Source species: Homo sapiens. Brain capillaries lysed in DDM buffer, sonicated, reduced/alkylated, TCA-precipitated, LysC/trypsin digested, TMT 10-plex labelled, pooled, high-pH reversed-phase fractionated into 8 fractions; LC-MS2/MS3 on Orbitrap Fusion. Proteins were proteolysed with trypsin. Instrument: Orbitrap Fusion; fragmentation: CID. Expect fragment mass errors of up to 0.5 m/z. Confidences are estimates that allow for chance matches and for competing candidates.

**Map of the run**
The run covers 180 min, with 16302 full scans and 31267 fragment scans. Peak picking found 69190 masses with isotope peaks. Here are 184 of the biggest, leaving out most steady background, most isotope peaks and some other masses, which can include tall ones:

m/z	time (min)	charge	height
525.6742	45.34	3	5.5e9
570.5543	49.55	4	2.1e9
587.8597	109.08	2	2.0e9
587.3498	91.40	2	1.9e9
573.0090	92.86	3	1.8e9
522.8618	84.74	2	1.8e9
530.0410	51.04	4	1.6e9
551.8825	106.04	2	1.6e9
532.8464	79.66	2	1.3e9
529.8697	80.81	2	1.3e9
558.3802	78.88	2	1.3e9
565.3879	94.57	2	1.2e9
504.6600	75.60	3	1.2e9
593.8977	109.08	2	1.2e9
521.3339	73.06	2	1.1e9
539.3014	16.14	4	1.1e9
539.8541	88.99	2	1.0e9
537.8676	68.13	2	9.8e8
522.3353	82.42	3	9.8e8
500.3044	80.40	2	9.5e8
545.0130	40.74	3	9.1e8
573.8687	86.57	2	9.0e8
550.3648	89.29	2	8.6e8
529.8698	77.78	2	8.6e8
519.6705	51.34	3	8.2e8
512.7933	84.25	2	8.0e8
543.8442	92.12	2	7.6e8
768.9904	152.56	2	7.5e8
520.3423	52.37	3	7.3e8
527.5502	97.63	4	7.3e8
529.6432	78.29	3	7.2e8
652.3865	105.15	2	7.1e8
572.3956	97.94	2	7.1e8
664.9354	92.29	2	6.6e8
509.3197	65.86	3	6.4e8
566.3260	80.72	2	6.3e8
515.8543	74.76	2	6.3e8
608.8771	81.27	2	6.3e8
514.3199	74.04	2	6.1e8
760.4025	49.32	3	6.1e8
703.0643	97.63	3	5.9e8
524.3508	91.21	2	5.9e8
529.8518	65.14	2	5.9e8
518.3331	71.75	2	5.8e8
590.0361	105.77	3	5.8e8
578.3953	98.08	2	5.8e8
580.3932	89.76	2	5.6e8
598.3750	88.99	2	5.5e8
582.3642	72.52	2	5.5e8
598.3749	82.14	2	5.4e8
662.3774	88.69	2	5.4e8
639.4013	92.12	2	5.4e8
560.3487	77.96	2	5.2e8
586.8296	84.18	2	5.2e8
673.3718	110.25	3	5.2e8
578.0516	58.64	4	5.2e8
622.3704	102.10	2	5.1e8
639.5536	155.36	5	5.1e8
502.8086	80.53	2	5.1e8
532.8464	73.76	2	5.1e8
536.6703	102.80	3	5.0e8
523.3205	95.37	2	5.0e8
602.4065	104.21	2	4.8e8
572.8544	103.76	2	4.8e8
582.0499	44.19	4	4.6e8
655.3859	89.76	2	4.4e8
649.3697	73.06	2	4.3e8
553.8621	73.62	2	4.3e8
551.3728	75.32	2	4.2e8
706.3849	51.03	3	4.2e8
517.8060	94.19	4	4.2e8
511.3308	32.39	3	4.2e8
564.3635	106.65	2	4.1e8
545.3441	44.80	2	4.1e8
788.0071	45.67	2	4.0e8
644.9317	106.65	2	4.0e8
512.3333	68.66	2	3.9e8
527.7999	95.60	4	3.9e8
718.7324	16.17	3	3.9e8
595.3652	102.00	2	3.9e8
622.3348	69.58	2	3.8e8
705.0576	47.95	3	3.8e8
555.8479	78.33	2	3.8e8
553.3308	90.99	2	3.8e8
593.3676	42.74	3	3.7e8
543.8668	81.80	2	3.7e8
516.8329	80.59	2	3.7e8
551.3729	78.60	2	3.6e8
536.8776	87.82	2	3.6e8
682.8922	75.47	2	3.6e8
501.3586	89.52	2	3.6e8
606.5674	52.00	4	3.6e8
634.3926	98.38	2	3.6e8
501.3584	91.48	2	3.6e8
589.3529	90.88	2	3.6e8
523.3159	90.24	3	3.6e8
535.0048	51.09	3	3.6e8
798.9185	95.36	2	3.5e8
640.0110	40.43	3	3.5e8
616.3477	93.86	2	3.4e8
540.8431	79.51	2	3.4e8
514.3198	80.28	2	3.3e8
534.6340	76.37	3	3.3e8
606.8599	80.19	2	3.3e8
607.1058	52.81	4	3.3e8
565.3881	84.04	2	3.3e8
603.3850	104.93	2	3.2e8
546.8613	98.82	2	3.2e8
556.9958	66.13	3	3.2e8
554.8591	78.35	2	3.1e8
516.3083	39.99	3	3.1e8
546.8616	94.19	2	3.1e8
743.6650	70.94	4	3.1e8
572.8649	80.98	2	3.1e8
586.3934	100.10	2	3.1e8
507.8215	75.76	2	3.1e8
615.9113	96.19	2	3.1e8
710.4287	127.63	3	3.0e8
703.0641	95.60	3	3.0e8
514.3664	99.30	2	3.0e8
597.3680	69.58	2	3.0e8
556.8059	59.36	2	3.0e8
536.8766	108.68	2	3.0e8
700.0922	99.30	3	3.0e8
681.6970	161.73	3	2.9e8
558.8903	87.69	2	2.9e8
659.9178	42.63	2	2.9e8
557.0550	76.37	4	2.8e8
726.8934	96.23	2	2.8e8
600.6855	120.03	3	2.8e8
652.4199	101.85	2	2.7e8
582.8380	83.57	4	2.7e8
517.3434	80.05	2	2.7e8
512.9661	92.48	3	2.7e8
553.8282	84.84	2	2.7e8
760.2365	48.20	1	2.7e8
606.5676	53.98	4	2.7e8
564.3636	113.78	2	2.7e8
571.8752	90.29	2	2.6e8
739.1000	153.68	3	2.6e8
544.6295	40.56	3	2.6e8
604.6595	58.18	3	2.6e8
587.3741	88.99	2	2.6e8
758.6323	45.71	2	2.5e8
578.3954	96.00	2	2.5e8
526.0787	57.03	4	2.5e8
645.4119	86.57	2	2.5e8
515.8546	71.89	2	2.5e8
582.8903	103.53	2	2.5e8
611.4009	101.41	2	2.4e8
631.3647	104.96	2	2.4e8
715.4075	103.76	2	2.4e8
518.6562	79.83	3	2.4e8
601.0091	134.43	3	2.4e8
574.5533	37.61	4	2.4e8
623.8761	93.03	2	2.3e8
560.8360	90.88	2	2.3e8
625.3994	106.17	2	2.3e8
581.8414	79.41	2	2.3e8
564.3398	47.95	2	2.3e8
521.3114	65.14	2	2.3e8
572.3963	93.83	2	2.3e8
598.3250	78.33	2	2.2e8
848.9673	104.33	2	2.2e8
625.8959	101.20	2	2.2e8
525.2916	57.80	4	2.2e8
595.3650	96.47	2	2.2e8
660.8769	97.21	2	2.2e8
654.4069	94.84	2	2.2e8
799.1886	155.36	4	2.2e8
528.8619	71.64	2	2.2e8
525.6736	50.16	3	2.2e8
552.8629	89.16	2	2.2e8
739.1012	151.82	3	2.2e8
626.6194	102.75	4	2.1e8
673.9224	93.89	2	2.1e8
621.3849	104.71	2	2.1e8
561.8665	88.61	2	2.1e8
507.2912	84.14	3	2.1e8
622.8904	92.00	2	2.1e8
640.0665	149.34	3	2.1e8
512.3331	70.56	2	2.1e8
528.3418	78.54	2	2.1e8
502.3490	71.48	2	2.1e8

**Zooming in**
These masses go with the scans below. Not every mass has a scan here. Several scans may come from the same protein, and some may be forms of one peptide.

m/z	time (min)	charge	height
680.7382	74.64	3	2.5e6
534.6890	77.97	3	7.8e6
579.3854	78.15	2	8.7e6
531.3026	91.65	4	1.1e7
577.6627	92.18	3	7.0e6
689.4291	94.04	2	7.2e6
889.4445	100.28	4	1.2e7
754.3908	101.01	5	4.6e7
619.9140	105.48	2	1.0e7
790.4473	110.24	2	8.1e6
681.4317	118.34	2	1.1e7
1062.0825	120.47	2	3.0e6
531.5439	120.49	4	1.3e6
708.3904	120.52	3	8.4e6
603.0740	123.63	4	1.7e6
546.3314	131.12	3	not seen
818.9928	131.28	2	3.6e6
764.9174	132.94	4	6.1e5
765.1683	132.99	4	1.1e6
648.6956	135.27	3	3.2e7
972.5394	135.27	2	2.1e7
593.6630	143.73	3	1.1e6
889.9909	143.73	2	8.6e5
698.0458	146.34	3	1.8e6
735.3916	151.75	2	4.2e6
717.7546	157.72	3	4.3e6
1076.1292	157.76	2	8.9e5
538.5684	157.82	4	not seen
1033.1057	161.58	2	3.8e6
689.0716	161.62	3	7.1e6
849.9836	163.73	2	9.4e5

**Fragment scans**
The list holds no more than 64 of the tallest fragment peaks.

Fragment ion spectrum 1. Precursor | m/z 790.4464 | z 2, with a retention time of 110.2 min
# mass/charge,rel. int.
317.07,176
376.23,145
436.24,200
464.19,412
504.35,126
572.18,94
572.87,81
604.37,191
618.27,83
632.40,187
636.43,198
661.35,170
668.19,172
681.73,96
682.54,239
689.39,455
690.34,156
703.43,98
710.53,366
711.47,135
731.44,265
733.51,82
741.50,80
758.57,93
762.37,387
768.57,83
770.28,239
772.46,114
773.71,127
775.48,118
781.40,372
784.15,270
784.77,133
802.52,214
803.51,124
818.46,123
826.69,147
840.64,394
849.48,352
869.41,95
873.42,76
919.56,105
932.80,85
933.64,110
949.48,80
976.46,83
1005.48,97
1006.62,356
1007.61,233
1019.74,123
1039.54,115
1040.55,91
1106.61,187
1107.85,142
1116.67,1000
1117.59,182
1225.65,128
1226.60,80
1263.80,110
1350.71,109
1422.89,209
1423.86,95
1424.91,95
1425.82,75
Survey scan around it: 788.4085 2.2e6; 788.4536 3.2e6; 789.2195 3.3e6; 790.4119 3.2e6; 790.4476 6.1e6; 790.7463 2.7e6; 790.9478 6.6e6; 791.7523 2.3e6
Peptide call: (tmt)-SFPGISTGPMK(tmt)
Confidence in the match: 99%
Source protein: Laminin subunit beta-1 (LAMB1, P07942)
Peak assignments:
317.07	b_1
376.23	y_1
436.24	a_2
464.19	b_2
604.37	y_3
618.27	b_4
632.40	y_10(2+)
661.35	y_4
703.43	a_5
731.44	b_5
762.37	y_5
781.40	precursor-H2O(2+)
818.46	b_6
849.48	y_6
919.56	b_7
976.46	b_8
1116.67	y_9
1117.59	y_9 M+1
1263.80	y_10

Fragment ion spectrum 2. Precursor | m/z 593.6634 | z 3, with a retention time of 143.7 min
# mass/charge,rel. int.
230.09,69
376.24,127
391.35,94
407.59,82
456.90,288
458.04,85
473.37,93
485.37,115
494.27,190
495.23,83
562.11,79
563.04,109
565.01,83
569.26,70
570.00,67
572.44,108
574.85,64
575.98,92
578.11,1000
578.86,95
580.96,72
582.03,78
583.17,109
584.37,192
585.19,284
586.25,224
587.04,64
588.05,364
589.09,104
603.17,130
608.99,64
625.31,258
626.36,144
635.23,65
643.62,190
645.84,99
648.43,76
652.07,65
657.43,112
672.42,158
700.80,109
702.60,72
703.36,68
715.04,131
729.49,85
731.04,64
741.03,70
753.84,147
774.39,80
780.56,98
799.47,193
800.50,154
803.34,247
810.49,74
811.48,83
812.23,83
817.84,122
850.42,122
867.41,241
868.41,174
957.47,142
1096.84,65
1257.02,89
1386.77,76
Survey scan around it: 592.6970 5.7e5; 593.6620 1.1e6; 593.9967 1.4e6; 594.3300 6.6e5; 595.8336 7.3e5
Peptide call: (tmt)-QLISQIGNAMGYVR
Confidence in the match: 90%
Source protein: WASH complex subunit 4 (WASHC4, Q2M389)
Peak assignments:
456.90	b_6(2+)
485.37	b_7(2+)
494.27	y_4
495.23	y_4 M+1
578.11	b_9(2+)
584.37	b_3
588.05	precursor-H2O(3+)
625.31	y_5
643.62	b_10(2+)
645.84	y_12-H2O(2+)
702.60	y_13-H2O(2+)
753.84	b_12(2+)
799.47	b_5
803.34	b_13(2+)
810.49	y_7
850.42	y_8-NH3
867.41	y_8

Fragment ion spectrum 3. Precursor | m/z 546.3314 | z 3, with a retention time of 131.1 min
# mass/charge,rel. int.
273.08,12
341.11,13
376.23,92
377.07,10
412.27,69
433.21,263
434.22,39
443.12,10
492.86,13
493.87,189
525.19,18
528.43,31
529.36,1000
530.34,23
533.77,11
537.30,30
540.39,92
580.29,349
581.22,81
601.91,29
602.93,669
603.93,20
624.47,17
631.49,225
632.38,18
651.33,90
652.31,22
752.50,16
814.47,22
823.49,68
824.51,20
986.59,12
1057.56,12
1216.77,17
Peptide call: (tmt)-VPVVQAYAFGK(tmt)
Confidence in the match: 99%
Source protein: 5'-nucleotidase (NT5E, P21589)
Peak assignments:
376.23	y_1
377.07	y_1 M+1
412.27	b_6(2+)
433.21	y_2
434.22	y_2 M+1
493.87	b_7(2+)
529.36	b_8(2+)
540.39	precursor-H2O(3+)
580.29	y_3
581.22	y_3 M+1
602.93	b_9(2+)
631.49	b_10(2+)
651.33	y_4
652.31	y_4 M+1
752.50	b_5
814.47	y_5
823.49	b_6
824.51	b_6 M+1
986.59	b_7
1057.56	b_8

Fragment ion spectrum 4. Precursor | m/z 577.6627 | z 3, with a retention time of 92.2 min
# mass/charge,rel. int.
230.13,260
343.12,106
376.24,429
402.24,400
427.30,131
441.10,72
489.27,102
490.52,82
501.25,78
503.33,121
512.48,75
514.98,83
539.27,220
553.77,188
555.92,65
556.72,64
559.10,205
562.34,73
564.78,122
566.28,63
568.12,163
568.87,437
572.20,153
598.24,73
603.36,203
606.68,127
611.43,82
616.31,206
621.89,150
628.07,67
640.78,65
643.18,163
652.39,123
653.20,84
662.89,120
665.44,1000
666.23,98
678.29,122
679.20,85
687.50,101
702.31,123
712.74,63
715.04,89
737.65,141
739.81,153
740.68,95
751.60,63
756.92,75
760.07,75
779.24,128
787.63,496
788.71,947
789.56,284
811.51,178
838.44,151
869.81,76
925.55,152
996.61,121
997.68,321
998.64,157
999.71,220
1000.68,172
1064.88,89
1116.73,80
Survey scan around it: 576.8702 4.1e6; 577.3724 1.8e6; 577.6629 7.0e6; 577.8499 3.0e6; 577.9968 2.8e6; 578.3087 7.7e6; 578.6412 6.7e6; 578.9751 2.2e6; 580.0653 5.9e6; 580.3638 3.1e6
Peptide call: (tmt)-GDGRPWMVNIK(tmt)
Confidence in the match: 99%
Source protein: Complex I intermediate-associated protein 30, mitochondrial (NDUFAF1, Q9Y375)
Peak assignments:
376.24	y_1
402.24	b_2
489.27	y_2
501.25	y_6-H2O(2+)
555.92	b_8-H2O(2+)
559.10	y_7(2+)
564.78	b_8(2+)
598.24	b_4-NH3
603.36	y_3
621.89	b_9(2+)
665.44	y_9(2+)
678.29	b_10(2+)
702.31	y_4
1116.73	y_7

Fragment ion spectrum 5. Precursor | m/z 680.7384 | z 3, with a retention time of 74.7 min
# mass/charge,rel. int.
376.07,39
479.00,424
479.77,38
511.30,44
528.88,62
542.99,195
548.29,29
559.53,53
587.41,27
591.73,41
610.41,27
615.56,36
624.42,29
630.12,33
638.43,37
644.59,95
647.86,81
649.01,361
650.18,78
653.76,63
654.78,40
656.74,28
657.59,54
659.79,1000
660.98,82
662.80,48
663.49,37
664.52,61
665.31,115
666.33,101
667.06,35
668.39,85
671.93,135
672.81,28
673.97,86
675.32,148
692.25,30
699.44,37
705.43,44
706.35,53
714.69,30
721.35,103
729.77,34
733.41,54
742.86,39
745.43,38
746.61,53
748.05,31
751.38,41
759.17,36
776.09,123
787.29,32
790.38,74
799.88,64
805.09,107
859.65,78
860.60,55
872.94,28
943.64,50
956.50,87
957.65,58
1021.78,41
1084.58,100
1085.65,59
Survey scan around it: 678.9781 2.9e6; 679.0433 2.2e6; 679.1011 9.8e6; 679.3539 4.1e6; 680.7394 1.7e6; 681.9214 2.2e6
Peptide call: (tmt)-RM(ox)VIPNQPPLTATK(tmt)
Confidence in the match: 90%
Source protein: Lipoma-preferred partner (LPP, Q93052)
Peak assignments:
479.00	y_7(2+) or b_6(2+)
542.99	y_8(2+) or b_7(2+)
548.29	y_3
956.50	b_6 or y_7
1084.58	y_8 or b_7

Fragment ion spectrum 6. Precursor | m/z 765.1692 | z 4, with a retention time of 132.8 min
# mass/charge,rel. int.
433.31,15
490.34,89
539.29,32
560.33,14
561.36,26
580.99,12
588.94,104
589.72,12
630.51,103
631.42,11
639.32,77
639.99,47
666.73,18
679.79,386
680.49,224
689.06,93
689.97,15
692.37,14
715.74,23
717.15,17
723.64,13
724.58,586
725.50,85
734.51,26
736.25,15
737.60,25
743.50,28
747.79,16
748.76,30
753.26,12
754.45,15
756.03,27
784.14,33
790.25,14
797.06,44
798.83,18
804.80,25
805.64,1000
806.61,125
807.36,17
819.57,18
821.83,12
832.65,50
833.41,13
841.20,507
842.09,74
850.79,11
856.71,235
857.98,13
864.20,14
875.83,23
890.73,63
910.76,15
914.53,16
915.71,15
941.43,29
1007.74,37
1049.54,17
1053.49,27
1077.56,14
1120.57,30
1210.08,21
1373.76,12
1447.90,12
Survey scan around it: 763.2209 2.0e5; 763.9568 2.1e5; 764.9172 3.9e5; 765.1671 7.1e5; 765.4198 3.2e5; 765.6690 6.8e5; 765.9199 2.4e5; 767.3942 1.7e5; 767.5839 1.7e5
Peptide call: (tmt)-SSGPTSLFAVTVAPPGARQ(deam)GQQQAGGK(tmt) via the M+1 peak
Confidence in the match: 30%
Next best: (tmt)-SSGPTSLFAVTVAPPGARQGQ(deam)QQAGGK(tmt) via the M+1 peak (25%); (tmt)-SSGPTSLFAVTVAPPGARQGQQQ(deam)AGGK(tmt) via the M+1 peak (25%); (tmt)-SSGPTSLFAVTVAPPGARQGQQ(deam)QAGGK(tmt) via the M+1 peak (10%)
Source protein: Heterogeneous nuclear ribonucleoprotein U (HNRNPU, Q00839)
Peak assignments under the best match:
490.34	y_3
561.36	y_4
588.94	b_10(2+)
630.51	b_11-H2O(2+)
679.79	y_11(2+)
689.06	b_12(2+)
724.58	b_13(2+)
805.64	y_14(2+)
841.20	y_15(2+)
890.73	y_16(2+)
1120.57	b_21(2+)

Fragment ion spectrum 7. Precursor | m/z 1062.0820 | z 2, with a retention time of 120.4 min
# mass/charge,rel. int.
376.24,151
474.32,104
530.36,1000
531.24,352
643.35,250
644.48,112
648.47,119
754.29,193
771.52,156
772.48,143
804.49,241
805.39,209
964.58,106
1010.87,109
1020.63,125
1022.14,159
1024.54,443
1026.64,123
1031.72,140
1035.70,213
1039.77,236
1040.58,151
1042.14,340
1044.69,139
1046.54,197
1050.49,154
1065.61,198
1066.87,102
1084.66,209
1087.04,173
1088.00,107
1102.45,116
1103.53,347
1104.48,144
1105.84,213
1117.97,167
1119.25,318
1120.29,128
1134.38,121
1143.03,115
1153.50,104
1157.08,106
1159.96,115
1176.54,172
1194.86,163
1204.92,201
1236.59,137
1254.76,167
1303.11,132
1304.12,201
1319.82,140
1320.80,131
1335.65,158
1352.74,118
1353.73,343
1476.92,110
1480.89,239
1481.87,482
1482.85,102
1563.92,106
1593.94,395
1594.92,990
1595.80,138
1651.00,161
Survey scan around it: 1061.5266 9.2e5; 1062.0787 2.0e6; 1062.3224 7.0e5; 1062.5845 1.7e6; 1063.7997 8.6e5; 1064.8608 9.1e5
Peptide call: (tmt)-MLSSGVC(cam)TSTVQLPGK(tmt)
Confidence in the match: 99%
Source protein: Retinol dehydrogenase 11 (RDH11, Q8TC12)
Peak assignments:
376.24	y_1
474.32	b_2
530.36	y_3
531.24	y_3 M+1
643.35	y_4
644.48	y_4 M+1
648.47	b_4
771.52	y_5
804.49	b_6
964.58	b_7
1065.61	b_8
1159.96	y_9
1319.82	y_10
1320.80	y_10 M+1
1352.74	b_11
1480.89	b_12
1593.94	b_13

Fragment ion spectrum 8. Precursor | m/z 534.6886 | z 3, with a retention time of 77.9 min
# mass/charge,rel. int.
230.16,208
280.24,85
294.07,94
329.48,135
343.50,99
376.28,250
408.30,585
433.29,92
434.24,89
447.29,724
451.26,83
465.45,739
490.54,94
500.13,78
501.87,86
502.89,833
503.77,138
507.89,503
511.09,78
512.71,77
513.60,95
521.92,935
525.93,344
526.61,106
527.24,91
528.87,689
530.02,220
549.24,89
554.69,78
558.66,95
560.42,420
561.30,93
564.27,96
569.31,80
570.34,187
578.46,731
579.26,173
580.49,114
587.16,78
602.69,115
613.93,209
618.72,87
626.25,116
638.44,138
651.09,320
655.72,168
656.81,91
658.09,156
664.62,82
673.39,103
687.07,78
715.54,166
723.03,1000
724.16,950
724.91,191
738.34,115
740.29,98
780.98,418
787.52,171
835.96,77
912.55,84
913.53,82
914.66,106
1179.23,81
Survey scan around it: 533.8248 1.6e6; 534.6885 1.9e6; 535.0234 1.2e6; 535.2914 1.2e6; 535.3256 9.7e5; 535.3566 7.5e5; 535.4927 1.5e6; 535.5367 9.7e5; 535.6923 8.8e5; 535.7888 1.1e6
Peptide call: (tmt)-K(tmt)VENLIAK(tmt)
Confidence in the match: 99%
Source protein: Laminin subunit beta-1 (LAMB1, P07942)
Peak assignments:
376.28	y_1
408.30	b_3(2+)
447.29	y_2
465.45	b_4(2+)
500.13	y_7-NH3(2+)
512.71	b_5-H2O(2+)
521.92	b_5(2+)
528.87	precursor-H2O(3+)
560.42	y_3
561.30	y_3 M+1
578.46	b_6(2+)
613.93	b_7(2+)
673.39	y_4
787.52	y_5 or a_3

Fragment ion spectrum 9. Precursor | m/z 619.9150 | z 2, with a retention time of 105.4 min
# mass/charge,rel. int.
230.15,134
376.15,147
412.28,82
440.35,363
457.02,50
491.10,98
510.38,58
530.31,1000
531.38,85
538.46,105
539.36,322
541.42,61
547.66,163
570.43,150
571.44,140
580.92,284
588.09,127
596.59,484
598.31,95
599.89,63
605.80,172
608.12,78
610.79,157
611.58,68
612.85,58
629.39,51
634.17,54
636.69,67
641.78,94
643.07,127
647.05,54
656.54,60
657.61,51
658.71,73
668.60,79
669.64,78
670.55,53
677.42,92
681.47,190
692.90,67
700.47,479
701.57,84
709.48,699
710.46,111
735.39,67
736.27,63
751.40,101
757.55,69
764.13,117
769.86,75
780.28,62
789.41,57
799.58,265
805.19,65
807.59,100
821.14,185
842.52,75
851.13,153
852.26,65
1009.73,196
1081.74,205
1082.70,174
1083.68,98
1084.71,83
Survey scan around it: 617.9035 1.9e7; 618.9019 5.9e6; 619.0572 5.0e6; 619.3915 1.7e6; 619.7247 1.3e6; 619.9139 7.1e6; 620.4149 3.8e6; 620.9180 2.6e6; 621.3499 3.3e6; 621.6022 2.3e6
Peptide call: (tmt)-PIVGIPGK(tmt)
Confidence in the match: 99%
Source protein: Copine-8 (CPNE8, Q86YQ8)
Peak assignments:
376.15	y_1
412.28	a_2
440.35	b_2
457.02	y_7(2+)
530.31	y_3
531.38	y_3 M+1
539.36	b_3
596.59	b_4
610.79	precursor-H2O(2+)
681.47	a_5
700.47	y_5
701.57	y_5 M+1
709.48	b_5
710.46	b_5 M+1
799.58	y_6

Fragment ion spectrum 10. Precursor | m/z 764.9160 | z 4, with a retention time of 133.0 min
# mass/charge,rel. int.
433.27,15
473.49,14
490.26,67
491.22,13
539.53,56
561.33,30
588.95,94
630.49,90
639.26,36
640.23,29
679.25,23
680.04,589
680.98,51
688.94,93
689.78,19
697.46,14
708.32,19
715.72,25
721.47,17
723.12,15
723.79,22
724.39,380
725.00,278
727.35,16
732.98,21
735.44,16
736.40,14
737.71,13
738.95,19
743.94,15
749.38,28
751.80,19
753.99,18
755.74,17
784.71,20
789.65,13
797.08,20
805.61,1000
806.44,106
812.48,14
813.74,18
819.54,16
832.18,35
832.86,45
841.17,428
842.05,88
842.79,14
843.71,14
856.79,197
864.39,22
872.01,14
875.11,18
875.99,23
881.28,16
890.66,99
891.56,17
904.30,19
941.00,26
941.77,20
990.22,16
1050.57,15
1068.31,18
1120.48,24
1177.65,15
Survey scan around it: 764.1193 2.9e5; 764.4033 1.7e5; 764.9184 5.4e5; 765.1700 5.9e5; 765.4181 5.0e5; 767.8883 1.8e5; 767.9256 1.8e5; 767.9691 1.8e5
Peptide call: (tmt)-SSGPTSLFAVTVAPPGARQ(deam)GQQQAGGK(tmt)
Confidence in the match: 40%
Next best: (tmt)-SSGPTSLFAVTVAPPGARQGQ(deam)QQAGGK(tmt) (30%); (tmt)-SSGPTSLFAVTVAPPGARQGQQ(deam)QAGGK(tmt) (15%); (tmt)-SSGPTSLFAVTVAPPGARQGQQQ(deam)AGGK(tmt) (5%)
The fragments leave the site open.
Source protein: Heterogeneous nuclear ribonucleoprotein U (HNRNPU, Q00839)
Peak assignments under the best match:
490.26	y_3
491.22	y_3 M+1
561.33	y_4
588.95	b_10(2+)
680.04	y_11(2+)
688.94	b_12(2+)
724.39	b_13(2+)
805.61	y_14(2+)
841.17	y_15(2+)
890.66	y_16(2+)
941.00	y_17(2+)
1120.48	b_21(2+)

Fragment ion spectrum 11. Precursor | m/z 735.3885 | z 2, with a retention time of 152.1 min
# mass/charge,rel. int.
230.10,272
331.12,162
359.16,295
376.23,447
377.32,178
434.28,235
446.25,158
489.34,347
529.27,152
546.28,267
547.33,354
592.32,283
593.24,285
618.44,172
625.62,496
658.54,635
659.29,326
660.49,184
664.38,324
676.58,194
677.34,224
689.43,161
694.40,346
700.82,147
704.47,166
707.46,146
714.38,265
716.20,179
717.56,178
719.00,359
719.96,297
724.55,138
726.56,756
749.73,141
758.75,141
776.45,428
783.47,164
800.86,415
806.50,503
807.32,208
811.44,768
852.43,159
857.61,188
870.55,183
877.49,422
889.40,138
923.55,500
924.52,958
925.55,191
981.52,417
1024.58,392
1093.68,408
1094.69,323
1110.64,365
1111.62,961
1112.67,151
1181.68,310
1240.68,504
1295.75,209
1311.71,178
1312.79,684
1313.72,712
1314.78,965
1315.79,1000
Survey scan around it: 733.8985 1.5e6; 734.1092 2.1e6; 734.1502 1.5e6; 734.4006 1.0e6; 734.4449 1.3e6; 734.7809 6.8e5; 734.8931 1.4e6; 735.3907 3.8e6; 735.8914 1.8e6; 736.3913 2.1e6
Peptide call: (tmt)-ESFAFLWAGGR
Confidence in the match: 99%
Source protein: Heterogeneous nuclear ribonucleoprotein U (HNRNPU, Q00839)
Peak assignments:
331.12	a_1
359.16	b_1
446.25	b_2
529.27	y_5-NH3
546.28	y_5
593.24	b_3
659.29	y_6
664.38	b_4
726.56	precursor-H2O(2+)
783.47	a_5
806.50	y_7
807.32	y_7 M+1
811.44	b_5
877.49	y_8
924.52	b_6
925.55	b_6 M+1
1024.58	y_9
1110.64	b_7
1111.62	y_10
1112.67	y_10 M+1
1181.68	b_8
1295.75	b_10

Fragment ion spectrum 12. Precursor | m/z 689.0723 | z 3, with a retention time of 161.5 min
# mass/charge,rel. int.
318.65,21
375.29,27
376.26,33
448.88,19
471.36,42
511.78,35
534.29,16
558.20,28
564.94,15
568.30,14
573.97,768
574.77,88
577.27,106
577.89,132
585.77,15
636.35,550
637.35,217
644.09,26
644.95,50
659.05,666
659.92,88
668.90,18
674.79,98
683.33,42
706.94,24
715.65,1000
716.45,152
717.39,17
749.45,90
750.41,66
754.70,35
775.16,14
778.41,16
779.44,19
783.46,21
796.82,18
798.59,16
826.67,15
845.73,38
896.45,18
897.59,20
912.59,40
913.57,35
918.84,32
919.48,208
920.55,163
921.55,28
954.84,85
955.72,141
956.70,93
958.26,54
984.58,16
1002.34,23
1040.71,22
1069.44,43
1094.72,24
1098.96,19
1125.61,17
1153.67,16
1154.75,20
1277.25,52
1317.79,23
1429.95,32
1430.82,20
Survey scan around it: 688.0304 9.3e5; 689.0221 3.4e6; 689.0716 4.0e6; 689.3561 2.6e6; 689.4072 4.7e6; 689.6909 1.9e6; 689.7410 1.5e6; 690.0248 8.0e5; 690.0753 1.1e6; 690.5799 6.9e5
Peptide call: (tmt)-GPLASQISGLYLPYK(tmt)
Confidence in the match: 99%
Source protein: 5'-nucleotidase (NT5E, P21589)
Peak assignments:
318.65	y_3(2+)
375.29	y_4(2+)
376.26	y_1
511.78	b_9-H2O(2+)
577.27	b_10(2+)
636.35	y_3
659.05	b_11(2+)
683.33	precursor-H2O(3+)
715.65	b_12(2+)
749.45	y_4 or y_11(2+)
783.46	b_6
845.73	b_14(2+)
912.59	y_5
1040.71	b_9
1153.67	b_10
1429.95	b_12
1430.82	b_12 M+1

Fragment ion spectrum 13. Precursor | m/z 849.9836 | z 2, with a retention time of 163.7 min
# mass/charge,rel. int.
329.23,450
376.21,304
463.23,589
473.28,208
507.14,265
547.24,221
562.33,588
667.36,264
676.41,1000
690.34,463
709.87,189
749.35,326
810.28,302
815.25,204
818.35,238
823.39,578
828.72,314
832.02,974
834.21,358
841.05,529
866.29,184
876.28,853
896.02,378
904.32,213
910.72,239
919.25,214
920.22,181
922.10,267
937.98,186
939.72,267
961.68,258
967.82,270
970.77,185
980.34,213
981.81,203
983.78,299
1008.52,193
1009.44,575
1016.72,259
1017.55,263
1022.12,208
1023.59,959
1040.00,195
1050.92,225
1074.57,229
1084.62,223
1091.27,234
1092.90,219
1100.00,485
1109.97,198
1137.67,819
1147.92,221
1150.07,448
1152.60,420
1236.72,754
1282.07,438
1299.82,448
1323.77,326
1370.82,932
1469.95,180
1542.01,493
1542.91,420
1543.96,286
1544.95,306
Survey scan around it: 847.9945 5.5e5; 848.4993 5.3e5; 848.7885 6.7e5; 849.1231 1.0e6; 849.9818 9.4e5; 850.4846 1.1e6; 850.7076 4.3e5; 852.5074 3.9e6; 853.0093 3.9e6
Peptide call: (tmt)-VAFEFWQVSK(tmt)
Confidence in the match: 99%
Source protein: Low density lipoprotein receptor adapter protein 1 (LDLRAP1, Q5SW96)
Peak assignments:
329.23	b_1
376.21	y_1
463.23	y_2
547.24	b_3
562.33	y_3
676.41	b_4
690.34	y_4
823.39	b_5
841.05	precursor-H2O(2+)
876.28	y_5
1009.44	b_6
1023.59	y_6
1137.67	b_7
1152.60	y_7
1236.72	b_8
1299.82	y_8
1323.77	b_9
1370.82	y_9

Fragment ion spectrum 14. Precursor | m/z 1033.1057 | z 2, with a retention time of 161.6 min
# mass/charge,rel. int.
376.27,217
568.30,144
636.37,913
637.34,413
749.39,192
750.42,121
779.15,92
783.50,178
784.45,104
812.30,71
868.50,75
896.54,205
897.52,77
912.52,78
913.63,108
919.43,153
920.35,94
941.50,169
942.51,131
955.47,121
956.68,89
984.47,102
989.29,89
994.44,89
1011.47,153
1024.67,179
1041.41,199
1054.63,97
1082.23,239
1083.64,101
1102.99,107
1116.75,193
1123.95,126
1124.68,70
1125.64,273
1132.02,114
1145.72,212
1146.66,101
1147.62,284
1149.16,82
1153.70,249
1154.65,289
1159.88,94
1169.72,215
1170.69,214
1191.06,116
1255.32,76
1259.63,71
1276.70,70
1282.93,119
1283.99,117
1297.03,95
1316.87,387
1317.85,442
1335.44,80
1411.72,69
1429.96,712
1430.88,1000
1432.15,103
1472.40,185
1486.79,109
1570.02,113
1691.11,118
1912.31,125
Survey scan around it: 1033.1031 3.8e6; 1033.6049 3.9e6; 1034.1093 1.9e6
The same neutral mass as scan 12, at another charge and at about the same time. Shared peaks include that scan's b_6, b_10, b_12, y_1, y_3 and y_5.
Peptide call: (tmt)-GPLASQISGLYLPYK(tmt)
Confidence in the match: 99%
Source protein: 5'-nucleotidase (NT5E, P21589)
Peak assignments:
376.27	y_1
568.30	b_4
636.37	y_3
637.34	y_3 M+1
749.39	y_4 or y_11(2+)
783.50	b_6
784.45	b_6 M+1
868.50	a_7
896.54	b_7
897.52	b_7 M+1
912.52	y_5
1153.70	b_10
1169.72	y_8
1316.87	b_11
1411.72	b_12-H2O
1429.96	b_12

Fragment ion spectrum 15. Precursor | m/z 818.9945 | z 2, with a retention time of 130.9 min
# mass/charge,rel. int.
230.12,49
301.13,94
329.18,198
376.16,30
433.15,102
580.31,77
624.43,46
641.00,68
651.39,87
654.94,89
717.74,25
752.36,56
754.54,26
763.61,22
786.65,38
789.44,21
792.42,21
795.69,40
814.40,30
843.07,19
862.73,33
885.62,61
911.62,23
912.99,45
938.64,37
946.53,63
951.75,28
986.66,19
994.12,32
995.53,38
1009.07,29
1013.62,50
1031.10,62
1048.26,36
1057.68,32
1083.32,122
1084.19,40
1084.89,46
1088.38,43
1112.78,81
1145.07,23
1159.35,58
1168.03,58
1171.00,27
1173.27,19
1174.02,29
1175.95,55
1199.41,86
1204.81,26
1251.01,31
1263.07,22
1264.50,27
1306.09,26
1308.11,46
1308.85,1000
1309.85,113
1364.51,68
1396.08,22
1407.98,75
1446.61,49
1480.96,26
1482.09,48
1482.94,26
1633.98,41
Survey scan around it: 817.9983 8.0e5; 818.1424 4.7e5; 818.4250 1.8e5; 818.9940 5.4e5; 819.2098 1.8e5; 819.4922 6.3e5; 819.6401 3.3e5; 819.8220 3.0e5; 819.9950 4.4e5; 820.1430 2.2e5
Same neutral mass as scan 3, in a different charge state and at about the same time. The peaks in common include that scan's b_5, b_7, b_8, y_1, y_2, y_3, y_4 and y_5.
Peptide call: (tmt)-VPVVQAYAFGK(tmt)
Confidence in the match: 99%
Source protein: 5'-nucleotidase (NT5E, P21589)
Peak assignments:
301.13	a_1
329.18	b_1
376.16	y_1
433.15	y_2
580.31	y_3
624.43	b_4
651.39	y_4
654.94	y_10(2+)
752.36	b_5
814.40	y_5
885.62	y_6
986.66	b_7
995.53	y_7-H2O
1013.62	y_7
1057.68	b_8
1112.78	y_8
1204.81	b_9
1308.85	y_10
1309.85	y_10 M+1

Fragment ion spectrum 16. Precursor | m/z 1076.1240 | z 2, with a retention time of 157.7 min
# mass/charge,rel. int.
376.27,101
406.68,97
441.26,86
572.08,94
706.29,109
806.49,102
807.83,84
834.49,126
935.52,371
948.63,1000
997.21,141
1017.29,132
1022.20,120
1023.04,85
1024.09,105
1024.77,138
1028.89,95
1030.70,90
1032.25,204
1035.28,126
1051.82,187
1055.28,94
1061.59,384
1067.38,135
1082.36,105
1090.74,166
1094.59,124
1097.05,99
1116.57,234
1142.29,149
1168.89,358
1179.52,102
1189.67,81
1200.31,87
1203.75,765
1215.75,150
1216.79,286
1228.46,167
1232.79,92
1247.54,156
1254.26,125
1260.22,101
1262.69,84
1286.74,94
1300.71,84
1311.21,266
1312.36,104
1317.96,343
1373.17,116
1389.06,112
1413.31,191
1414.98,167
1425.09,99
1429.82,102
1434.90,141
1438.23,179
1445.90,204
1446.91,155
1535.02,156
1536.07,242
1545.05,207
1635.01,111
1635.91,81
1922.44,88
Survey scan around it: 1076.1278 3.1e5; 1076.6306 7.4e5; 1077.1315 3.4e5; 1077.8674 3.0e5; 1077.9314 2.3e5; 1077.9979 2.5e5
Peptide call: (tmt)-YTIVQQQIPSFLQK(tmt)
Confidence in the match: 90%
Source protein: Gamma-tubulin complex component 2 (TUBGCP2, Q9BSJ2)
Peak assignments:
376.27	y_1
706.29	b_4
806.49	a_5
834.49	b_5
948.63	y_6
1061.59	y_7
1067.38	precursor-H2O(2+)
1090.74	b_7
1189.67	y_8
1203.75	b_8
1300.71	b_9
1317.96	y_9
1445.90	y_10
1446.91	y_10 M+1
1535.02	b_11
1545.05	y_11

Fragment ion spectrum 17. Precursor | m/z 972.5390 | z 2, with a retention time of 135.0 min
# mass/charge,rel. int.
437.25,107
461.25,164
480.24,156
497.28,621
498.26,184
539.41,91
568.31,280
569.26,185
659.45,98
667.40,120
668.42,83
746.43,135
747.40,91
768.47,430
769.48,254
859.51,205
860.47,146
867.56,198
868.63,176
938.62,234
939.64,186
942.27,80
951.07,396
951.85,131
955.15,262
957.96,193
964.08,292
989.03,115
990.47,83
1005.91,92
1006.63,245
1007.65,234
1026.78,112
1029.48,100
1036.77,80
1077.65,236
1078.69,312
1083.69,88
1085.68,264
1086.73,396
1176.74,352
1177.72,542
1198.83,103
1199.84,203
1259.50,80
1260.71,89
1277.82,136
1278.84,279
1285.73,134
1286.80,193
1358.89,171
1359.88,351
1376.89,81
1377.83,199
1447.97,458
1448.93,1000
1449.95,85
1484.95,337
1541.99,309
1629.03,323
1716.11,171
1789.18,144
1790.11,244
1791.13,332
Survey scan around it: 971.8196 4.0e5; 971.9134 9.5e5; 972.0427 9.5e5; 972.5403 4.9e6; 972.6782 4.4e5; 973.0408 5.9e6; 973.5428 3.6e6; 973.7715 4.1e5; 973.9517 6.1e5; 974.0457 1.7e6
Peptide call: (tmt)-SSGPTSLFAVTVAPPGAR
Confidence in the match: 99%
Source protein: Heterogeneous nuclear ribonucleoprotein U (HNRNPU, Q00839)
Peak assignments:
461.25	b_3
480.24	y_5-NH3
497.28	y_5
498.26	y_5 M+1
568.31	y_6
659.45	b_5
667.40	y_7
746.43	b_6
768.47	y_8
769.48	y_8 M+1
859.51	b_7
867.56	y_9
938.62	y_10
1006.63	b_8
1077.65	b_9
1085.68	y_11
1176.74	b_10
1198.83	y_12
1277.82	b_11
1285.73	y_13
1358.89	b_12-H2O
1376.89	b_12
1447.97	b_13

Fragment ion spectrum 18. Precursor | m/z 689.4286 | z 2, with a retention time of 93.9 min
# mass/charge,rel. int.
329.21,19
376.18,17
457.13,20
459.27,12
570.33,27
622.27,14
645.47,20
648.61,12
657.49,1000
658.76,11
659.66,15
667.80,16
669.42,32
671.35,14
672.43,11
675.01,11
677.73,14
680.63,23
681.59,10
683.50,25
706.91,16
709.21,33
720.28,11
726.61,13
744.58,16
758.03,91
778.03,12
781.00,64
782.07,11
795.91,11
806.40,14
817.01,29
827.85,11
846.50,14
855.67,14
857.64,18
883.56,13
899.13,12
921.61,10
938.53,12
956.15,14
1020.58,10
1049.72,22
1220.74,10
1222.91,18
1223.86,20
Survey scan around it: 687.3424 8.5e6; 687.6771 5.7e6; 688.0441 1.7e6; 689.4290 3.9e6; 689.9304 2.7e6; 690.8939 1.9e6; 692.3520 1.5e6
Peptide call: (tmt)-VQLVSVM(ox)K(tmt)
Confidence in the match: 90%
Source protein: Neurochondrin (NCDN, Q9UBB6)
Peak assignments:
570.33	b_3
669.42	b_4
680.63	precursor-H2O(2+)
709.21	y_4
1049.72	y_7

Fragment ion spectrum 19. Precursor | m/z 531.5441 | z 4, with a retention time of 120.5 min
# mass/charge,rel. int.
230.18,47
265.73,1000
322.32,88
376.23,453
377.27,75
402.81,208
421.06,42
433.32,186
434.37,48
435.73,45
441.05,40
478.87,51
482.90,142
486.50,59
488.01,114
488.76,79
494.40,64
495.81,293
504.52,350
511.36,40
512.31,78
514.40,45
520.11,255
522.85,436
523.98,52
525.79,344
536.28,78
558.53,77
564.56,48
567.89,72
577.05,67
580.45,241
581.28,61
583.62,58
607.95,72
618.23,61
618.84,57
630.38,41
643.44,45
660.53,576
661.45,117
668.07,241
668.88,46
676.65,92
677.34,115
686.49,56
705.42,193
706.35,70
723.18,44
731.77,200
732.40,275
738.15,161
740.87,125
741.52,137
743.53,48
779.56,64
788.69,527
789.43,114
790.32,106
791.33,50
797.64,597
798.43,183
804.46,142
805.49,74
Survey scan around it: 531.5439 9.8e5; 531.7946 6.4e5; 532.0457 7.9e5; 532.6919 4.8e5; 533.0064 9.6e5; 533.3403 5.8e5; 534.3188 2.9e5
The same neutral mass as scan 7, at another charge and at about the same time. Shared peaks include that scan's b_6, y_1 and y_4.
Peptide call: (tmt)-MLSSGVC(cam)TSTVQLPGK(tmt)
Confidence in the match: 99%
Source protein: Retinol dehydrogenase 11 (RDH11, Q8TC12)
Peak assignments:
265.73	y_3(2+)
322.32	y_4(2+)
376.23	y_1
377.27	y_1 M+1
433.32	y_2
434.37	y_2 M+1
580.45	y_9(2+)
630.38	b_4-H2O
643.44	y_4
660.53	y_10(2+)
668.07	b_11-H2O(2+)
677.34	b_11(2+) or a_5
705.42	b_5
706.35	b_5 M+1
740.87	b_12(2+)
788.69	b_13-H2O(2+)
797.64	b_13(2+)
804.46	b_6
805.49	b_6 M+1

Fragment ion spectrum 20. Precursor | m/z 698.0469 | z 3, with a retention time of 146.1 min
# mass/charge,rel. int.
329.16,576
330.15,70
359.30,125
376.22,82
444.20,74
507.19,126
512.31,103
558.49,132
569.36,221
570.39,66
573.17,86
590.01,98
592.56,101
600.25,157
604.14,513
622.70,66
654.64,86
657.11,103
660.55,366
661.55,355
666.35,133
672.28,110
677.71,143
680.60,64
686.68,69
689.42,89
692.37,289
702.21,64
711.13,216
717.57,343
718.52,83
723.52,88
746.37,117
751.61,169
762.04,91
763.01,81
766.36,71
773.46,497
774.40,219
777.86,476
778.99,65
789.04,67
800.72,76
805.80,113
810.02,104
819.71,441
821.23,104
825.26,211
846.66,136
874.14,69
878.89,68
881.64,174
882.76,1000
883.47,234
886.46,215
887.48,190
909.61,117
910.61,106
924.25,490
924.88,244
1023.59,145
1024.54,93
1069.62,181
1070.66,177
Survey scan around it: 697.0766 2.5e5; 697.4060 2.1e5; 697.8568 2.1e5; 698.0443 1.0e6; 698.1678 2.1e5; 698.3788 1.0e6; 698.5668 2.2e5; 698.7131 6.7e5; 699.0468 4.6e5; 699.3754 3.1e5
Peptide call: (tmt)-LLLPGWC(cam)HLTVEDGPR
Confidence in the match: 99%
Source protein: Neurochondrin (NCDN, Q9UBB6)
Peak assignments:
329.16	y_3
444.20	y_4
512.31	y_9(2+)
569.36	b_3
570.39	b_3 M+1
573.17	y_5
592.56	y_10(2+)
604.14	b_8(2+)
660.55	b_9(2+)
672.28	y_6
692.37	precursor-H2O(3+)
711.13	b_10(2+)
723.52	b_5
751.61	b_11-H2O(2+)
773.46	y_7
774.40	y_7 M+1
825.26	b_12(2+)
882.76	b_13(2+)
886.46	y_8
909.61	b_6
1023.59	y_9
1024.54	y_9 M+1
1069.62	b_7

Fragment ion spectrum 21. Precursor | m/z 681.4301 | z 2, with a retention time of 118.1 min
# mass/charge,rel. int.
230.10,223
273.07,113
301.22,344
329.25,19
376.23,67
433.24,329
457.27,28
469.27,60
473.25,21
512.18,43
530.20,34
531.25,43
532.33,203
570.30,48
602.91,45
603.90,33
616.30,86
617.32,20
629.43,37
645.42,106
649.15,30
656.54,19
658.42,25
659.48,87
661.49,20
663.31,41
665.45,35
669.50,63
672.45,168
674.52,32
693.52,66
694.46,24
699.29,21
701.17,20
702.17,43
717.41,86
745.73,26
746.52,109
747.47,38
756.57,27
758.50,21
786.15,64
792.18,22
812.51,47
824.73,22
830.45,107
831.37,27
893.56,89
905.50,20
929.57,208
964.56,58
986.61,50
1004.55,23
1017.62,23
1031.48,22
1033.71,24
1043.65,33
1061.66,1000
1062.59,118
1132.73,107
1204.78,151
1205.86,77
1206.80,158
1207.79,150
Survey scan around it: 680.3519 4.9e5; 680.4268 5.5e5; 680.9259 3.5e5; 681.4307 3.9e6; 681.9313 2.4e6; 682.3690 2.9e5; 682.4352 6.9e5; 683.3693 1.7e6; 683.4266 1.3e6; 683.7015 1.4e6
Compared with scan 18, this peptide measures about 16.00 Da lighter. Recurring here: that scan's b_3 and b_4. Shifted by that mass: that scan's y_4 to 693.52, y_7 to 1033.71.
Peptide call: (tmt)-VQLVSVMK(tmt)
Confidence in the match: 90%
Source protein: Neurochondrin (NCDN, Q9UBB6)
Peak assignments:
301.22	a_1
329.25	b_1
376.23	y_1
457.27	b_2
570.30	b_3
669.50	b_4
672.45	precursor-H2O(2+)
693.52	y_4
694.46	y_4 M+1
756.57	b_5
986.61	b_7
1033.71	y_7

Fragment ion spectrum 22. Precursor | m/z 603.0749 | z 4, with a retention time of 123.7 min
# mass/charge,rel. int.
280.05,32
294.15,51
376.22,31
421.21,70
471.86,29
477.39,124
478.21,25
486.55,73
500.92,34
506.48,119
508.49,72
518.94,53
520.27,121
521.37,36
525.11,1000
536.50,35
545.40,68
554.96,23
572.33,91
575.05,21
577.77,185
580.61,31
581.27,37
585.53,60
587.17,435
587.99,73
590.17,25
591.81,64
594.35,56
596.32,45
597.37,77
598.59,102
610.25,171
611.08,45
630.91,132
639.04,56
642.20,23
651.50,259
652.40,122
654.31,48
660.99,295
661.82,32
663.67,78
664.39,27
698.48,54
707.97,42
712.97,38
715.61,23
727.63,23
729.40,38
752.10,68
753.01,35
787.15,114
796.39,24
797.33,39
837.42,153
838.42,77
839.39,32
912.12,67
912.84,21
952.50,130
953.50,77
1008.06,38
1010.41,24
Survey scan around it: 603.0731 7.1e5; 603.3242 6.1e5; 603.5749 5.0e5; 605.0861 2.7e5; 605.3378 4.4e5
Peptide call: (tmt)-K(tmt)PTTEGFTHDWMVFVR
Confidence in the match: 99%
Source protein: Protein ENL (MLLT1, Q03111)
Peak assignments:
421.21	y_3
520.27	y_4
521.37	y_4 M+1
525.11	b_10(3+)
545.40	y_8(2+)
587.17	b_11(3+)
598.59	precursor-H2O(4+)
610.25	b_7(2+)
630.91	b_12(3+)
660.99	b_8(2+)
729.40	b_9(2+)
787.15	b_10(2+)
837.42	y_6
838.42	y_6 M+1
952.50	y_7
953.50	y_7 M+1

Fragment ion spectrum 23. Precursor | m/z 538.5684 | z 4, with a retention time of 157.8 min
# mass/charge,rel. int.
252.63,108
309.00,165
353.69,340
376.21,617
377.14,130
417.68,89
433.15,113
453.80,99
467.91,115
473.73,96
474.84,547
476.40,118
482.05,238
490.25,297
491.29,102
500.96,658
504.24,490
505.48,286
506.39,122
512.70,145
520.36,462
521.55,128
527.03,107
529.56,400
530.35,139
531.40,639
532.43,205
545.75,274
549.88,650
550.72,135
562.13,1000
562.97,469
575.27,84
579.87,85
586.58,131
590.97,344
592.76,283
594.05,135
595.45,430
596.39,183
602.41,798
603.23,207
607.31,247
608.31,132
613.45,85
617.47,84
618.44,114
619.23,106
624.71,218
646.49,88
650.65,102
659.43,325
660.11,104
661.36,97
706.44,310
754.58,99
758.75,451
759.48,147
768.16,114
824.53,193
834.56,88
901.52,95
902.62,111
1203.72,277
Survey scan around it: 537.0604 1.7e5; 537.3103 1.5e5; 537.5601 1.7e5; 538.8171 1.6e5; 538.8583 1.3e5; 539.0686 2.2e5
Same neutral mass as scan 16, at another charge and at about the same time. Recurring here: scan 16's b_4, b_8 and y_1.
Peptide call: (tmt)-YTIVQQQIPSFLQK(tmt)
Confidence in the match: 99%
Source protein: Gamma-tubulin complex component 2 (TUBGCP2, Q9BSJ2)
Peak assignments:
252.63	y_2(2+)
353.69	b_4(2+)
376.21	y_1
377.14	y_1 M+1
474.84	y_6(2+)
504.24	y_2
531.40	y_7(2+)
545.75	b_7(2+)
595.45	y_8(2+)
602.41	b_8(2+)
607.31	b_3
608.31	b_3 M+1
617.47	y_3
659.43	y_9(2+)
706.44	b_4
768.16	b_11(2+)
824.53	b_12(2+)
1203.72	b_8

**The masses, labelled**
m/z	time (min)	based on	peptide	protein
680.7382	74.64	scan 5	(tmt)-RM(ox)VIPNQPPLTATK(tmt)	LPP
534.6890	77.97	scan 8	(tmt)-K(tmt)VENLIAK(tmt)	LAMB1
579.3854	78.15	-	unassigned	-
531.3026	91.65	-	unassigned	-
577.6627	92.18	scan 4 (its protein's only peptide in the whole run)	(tmt)-GDGRPWMVNIK(tmt)	NDUFAF1 (rests on one peptide)
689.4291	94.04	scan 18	(tmt)-VQLVSVM(ox)K(tmt)	NCDN
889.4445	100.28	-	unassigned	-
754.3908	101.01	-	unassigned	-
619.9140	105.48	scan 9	(tmt)-PIVGIPGK(tmt)	CPNE8
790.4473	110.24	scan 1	(tmt)-SFPGISTGPMK(tmt)	LAMB1
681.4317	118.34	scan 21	(tmt)-VQLVSVMK(tmt)	NCDN
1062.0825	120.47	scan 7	(tmt)-MLSSGVC(cam)TSTVQLPGK(tmt)	RDH11
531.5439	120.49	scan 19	(tmt)-MLSSGVC(cam)TSTVQLPGK(tmt)	RDH11
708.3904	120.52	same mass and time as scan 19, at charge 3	(tmt)-MLSSGVC(cam)TSTVQLPGK(tmt)	RDH11
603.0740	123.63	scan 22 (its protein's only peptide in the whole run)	(tmt)-K(tmt)PTTEGFTHDWMVFVR	MLLT1 (rests on one peptide)
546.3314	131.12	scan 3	(tmt)-VPVVQAYAFGK(tmt)	NT5E
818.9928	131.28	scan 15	(tmt)-VPVVQAYAFGK(tmt)	NT5E
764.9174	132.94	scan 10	(tmt)-SSGPTSLFAVTVAPPGARQ(deam)GQQQAGGK(tmt) (site uncertain)	HNRNPU
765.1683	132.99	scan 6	(tmt)-SSGPTSLFAVTVAPPGARQ(deam)GQQQAGGK(tmt) via the M+1 peak (uncertain)	HNRNPU
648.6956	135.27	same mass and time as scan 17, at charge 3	(tmt)-SSGPTSLFAVTVAPPGAR	HNRNPU
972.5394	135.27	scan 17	(tmt)-SSGPTSLFAVTVAPPGAR	HNRNPU
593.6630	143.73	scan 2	(tmt)-QLISQIGNAMGYVR	WASHC4
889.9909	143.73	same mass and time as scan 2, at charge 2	(tmt)-QLISQIGNAMGYVR	WASHC4
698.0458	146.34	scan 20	(tmt)-LLLPGWC(cam)HLTVEDGPR	NCDN
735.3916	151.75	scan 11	(tmt)-ESFAFLWAGGR	HNRNPU
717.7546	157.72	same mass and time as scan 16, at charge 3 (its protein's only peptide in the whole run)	(tmt)-YTIVQQQIPSFLQK(tmt)	TUBGCP2 (rests on one peptide)
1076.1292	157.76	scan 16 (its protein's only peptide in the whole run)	(tmt)-YTIVQQQIPSFLQK(tmt)	TUBGCP2 (rests on one peptide)
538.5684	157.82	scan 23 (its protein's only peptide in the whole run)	(tmt)-YTIVQQQIPSFLQK(tmt)	TUBGCP2 (rests on one peptide)
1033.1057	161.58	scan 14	(tmt)-GPLASQISGLYLPYK(tmt)	NT5E
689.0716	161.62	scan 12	(tmt)-GPLASQISGLYLPYK(tmt)	NT5E
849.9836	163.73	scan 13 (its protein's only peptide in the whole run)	(tmt)-VAFEFWQVSK(tmt)	LDLRAP1 (rests on one peptide)

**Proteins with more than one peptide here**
- Scans 1 and 8: 2 peptides of Laminin subunit beta-1 (LAMB1, P07942). These scans cover residues 173-183 and 1700-1707 of its 1786 residues.
- Scans 3, 12, 14 and 15: 2 peptides of 5'-nucleotidase (NT5E, P21589). These scans cover residues 148-162 and 275-285 of its 574 residues.
- Scans 6, 10, 11 and 17: 3 peptides of Heterogeneous nuclear ribonucleoprotein U (HNRNPU, Q00839). These scans cover residues 187-213 and 314-324 of its 825 residues.
- Scans 18, 20 and 21: 2 peptides of Neurochondrin (NCDN, Q9UBB6). These scans cover residues 362-369 and 463-478 of its 729 residues.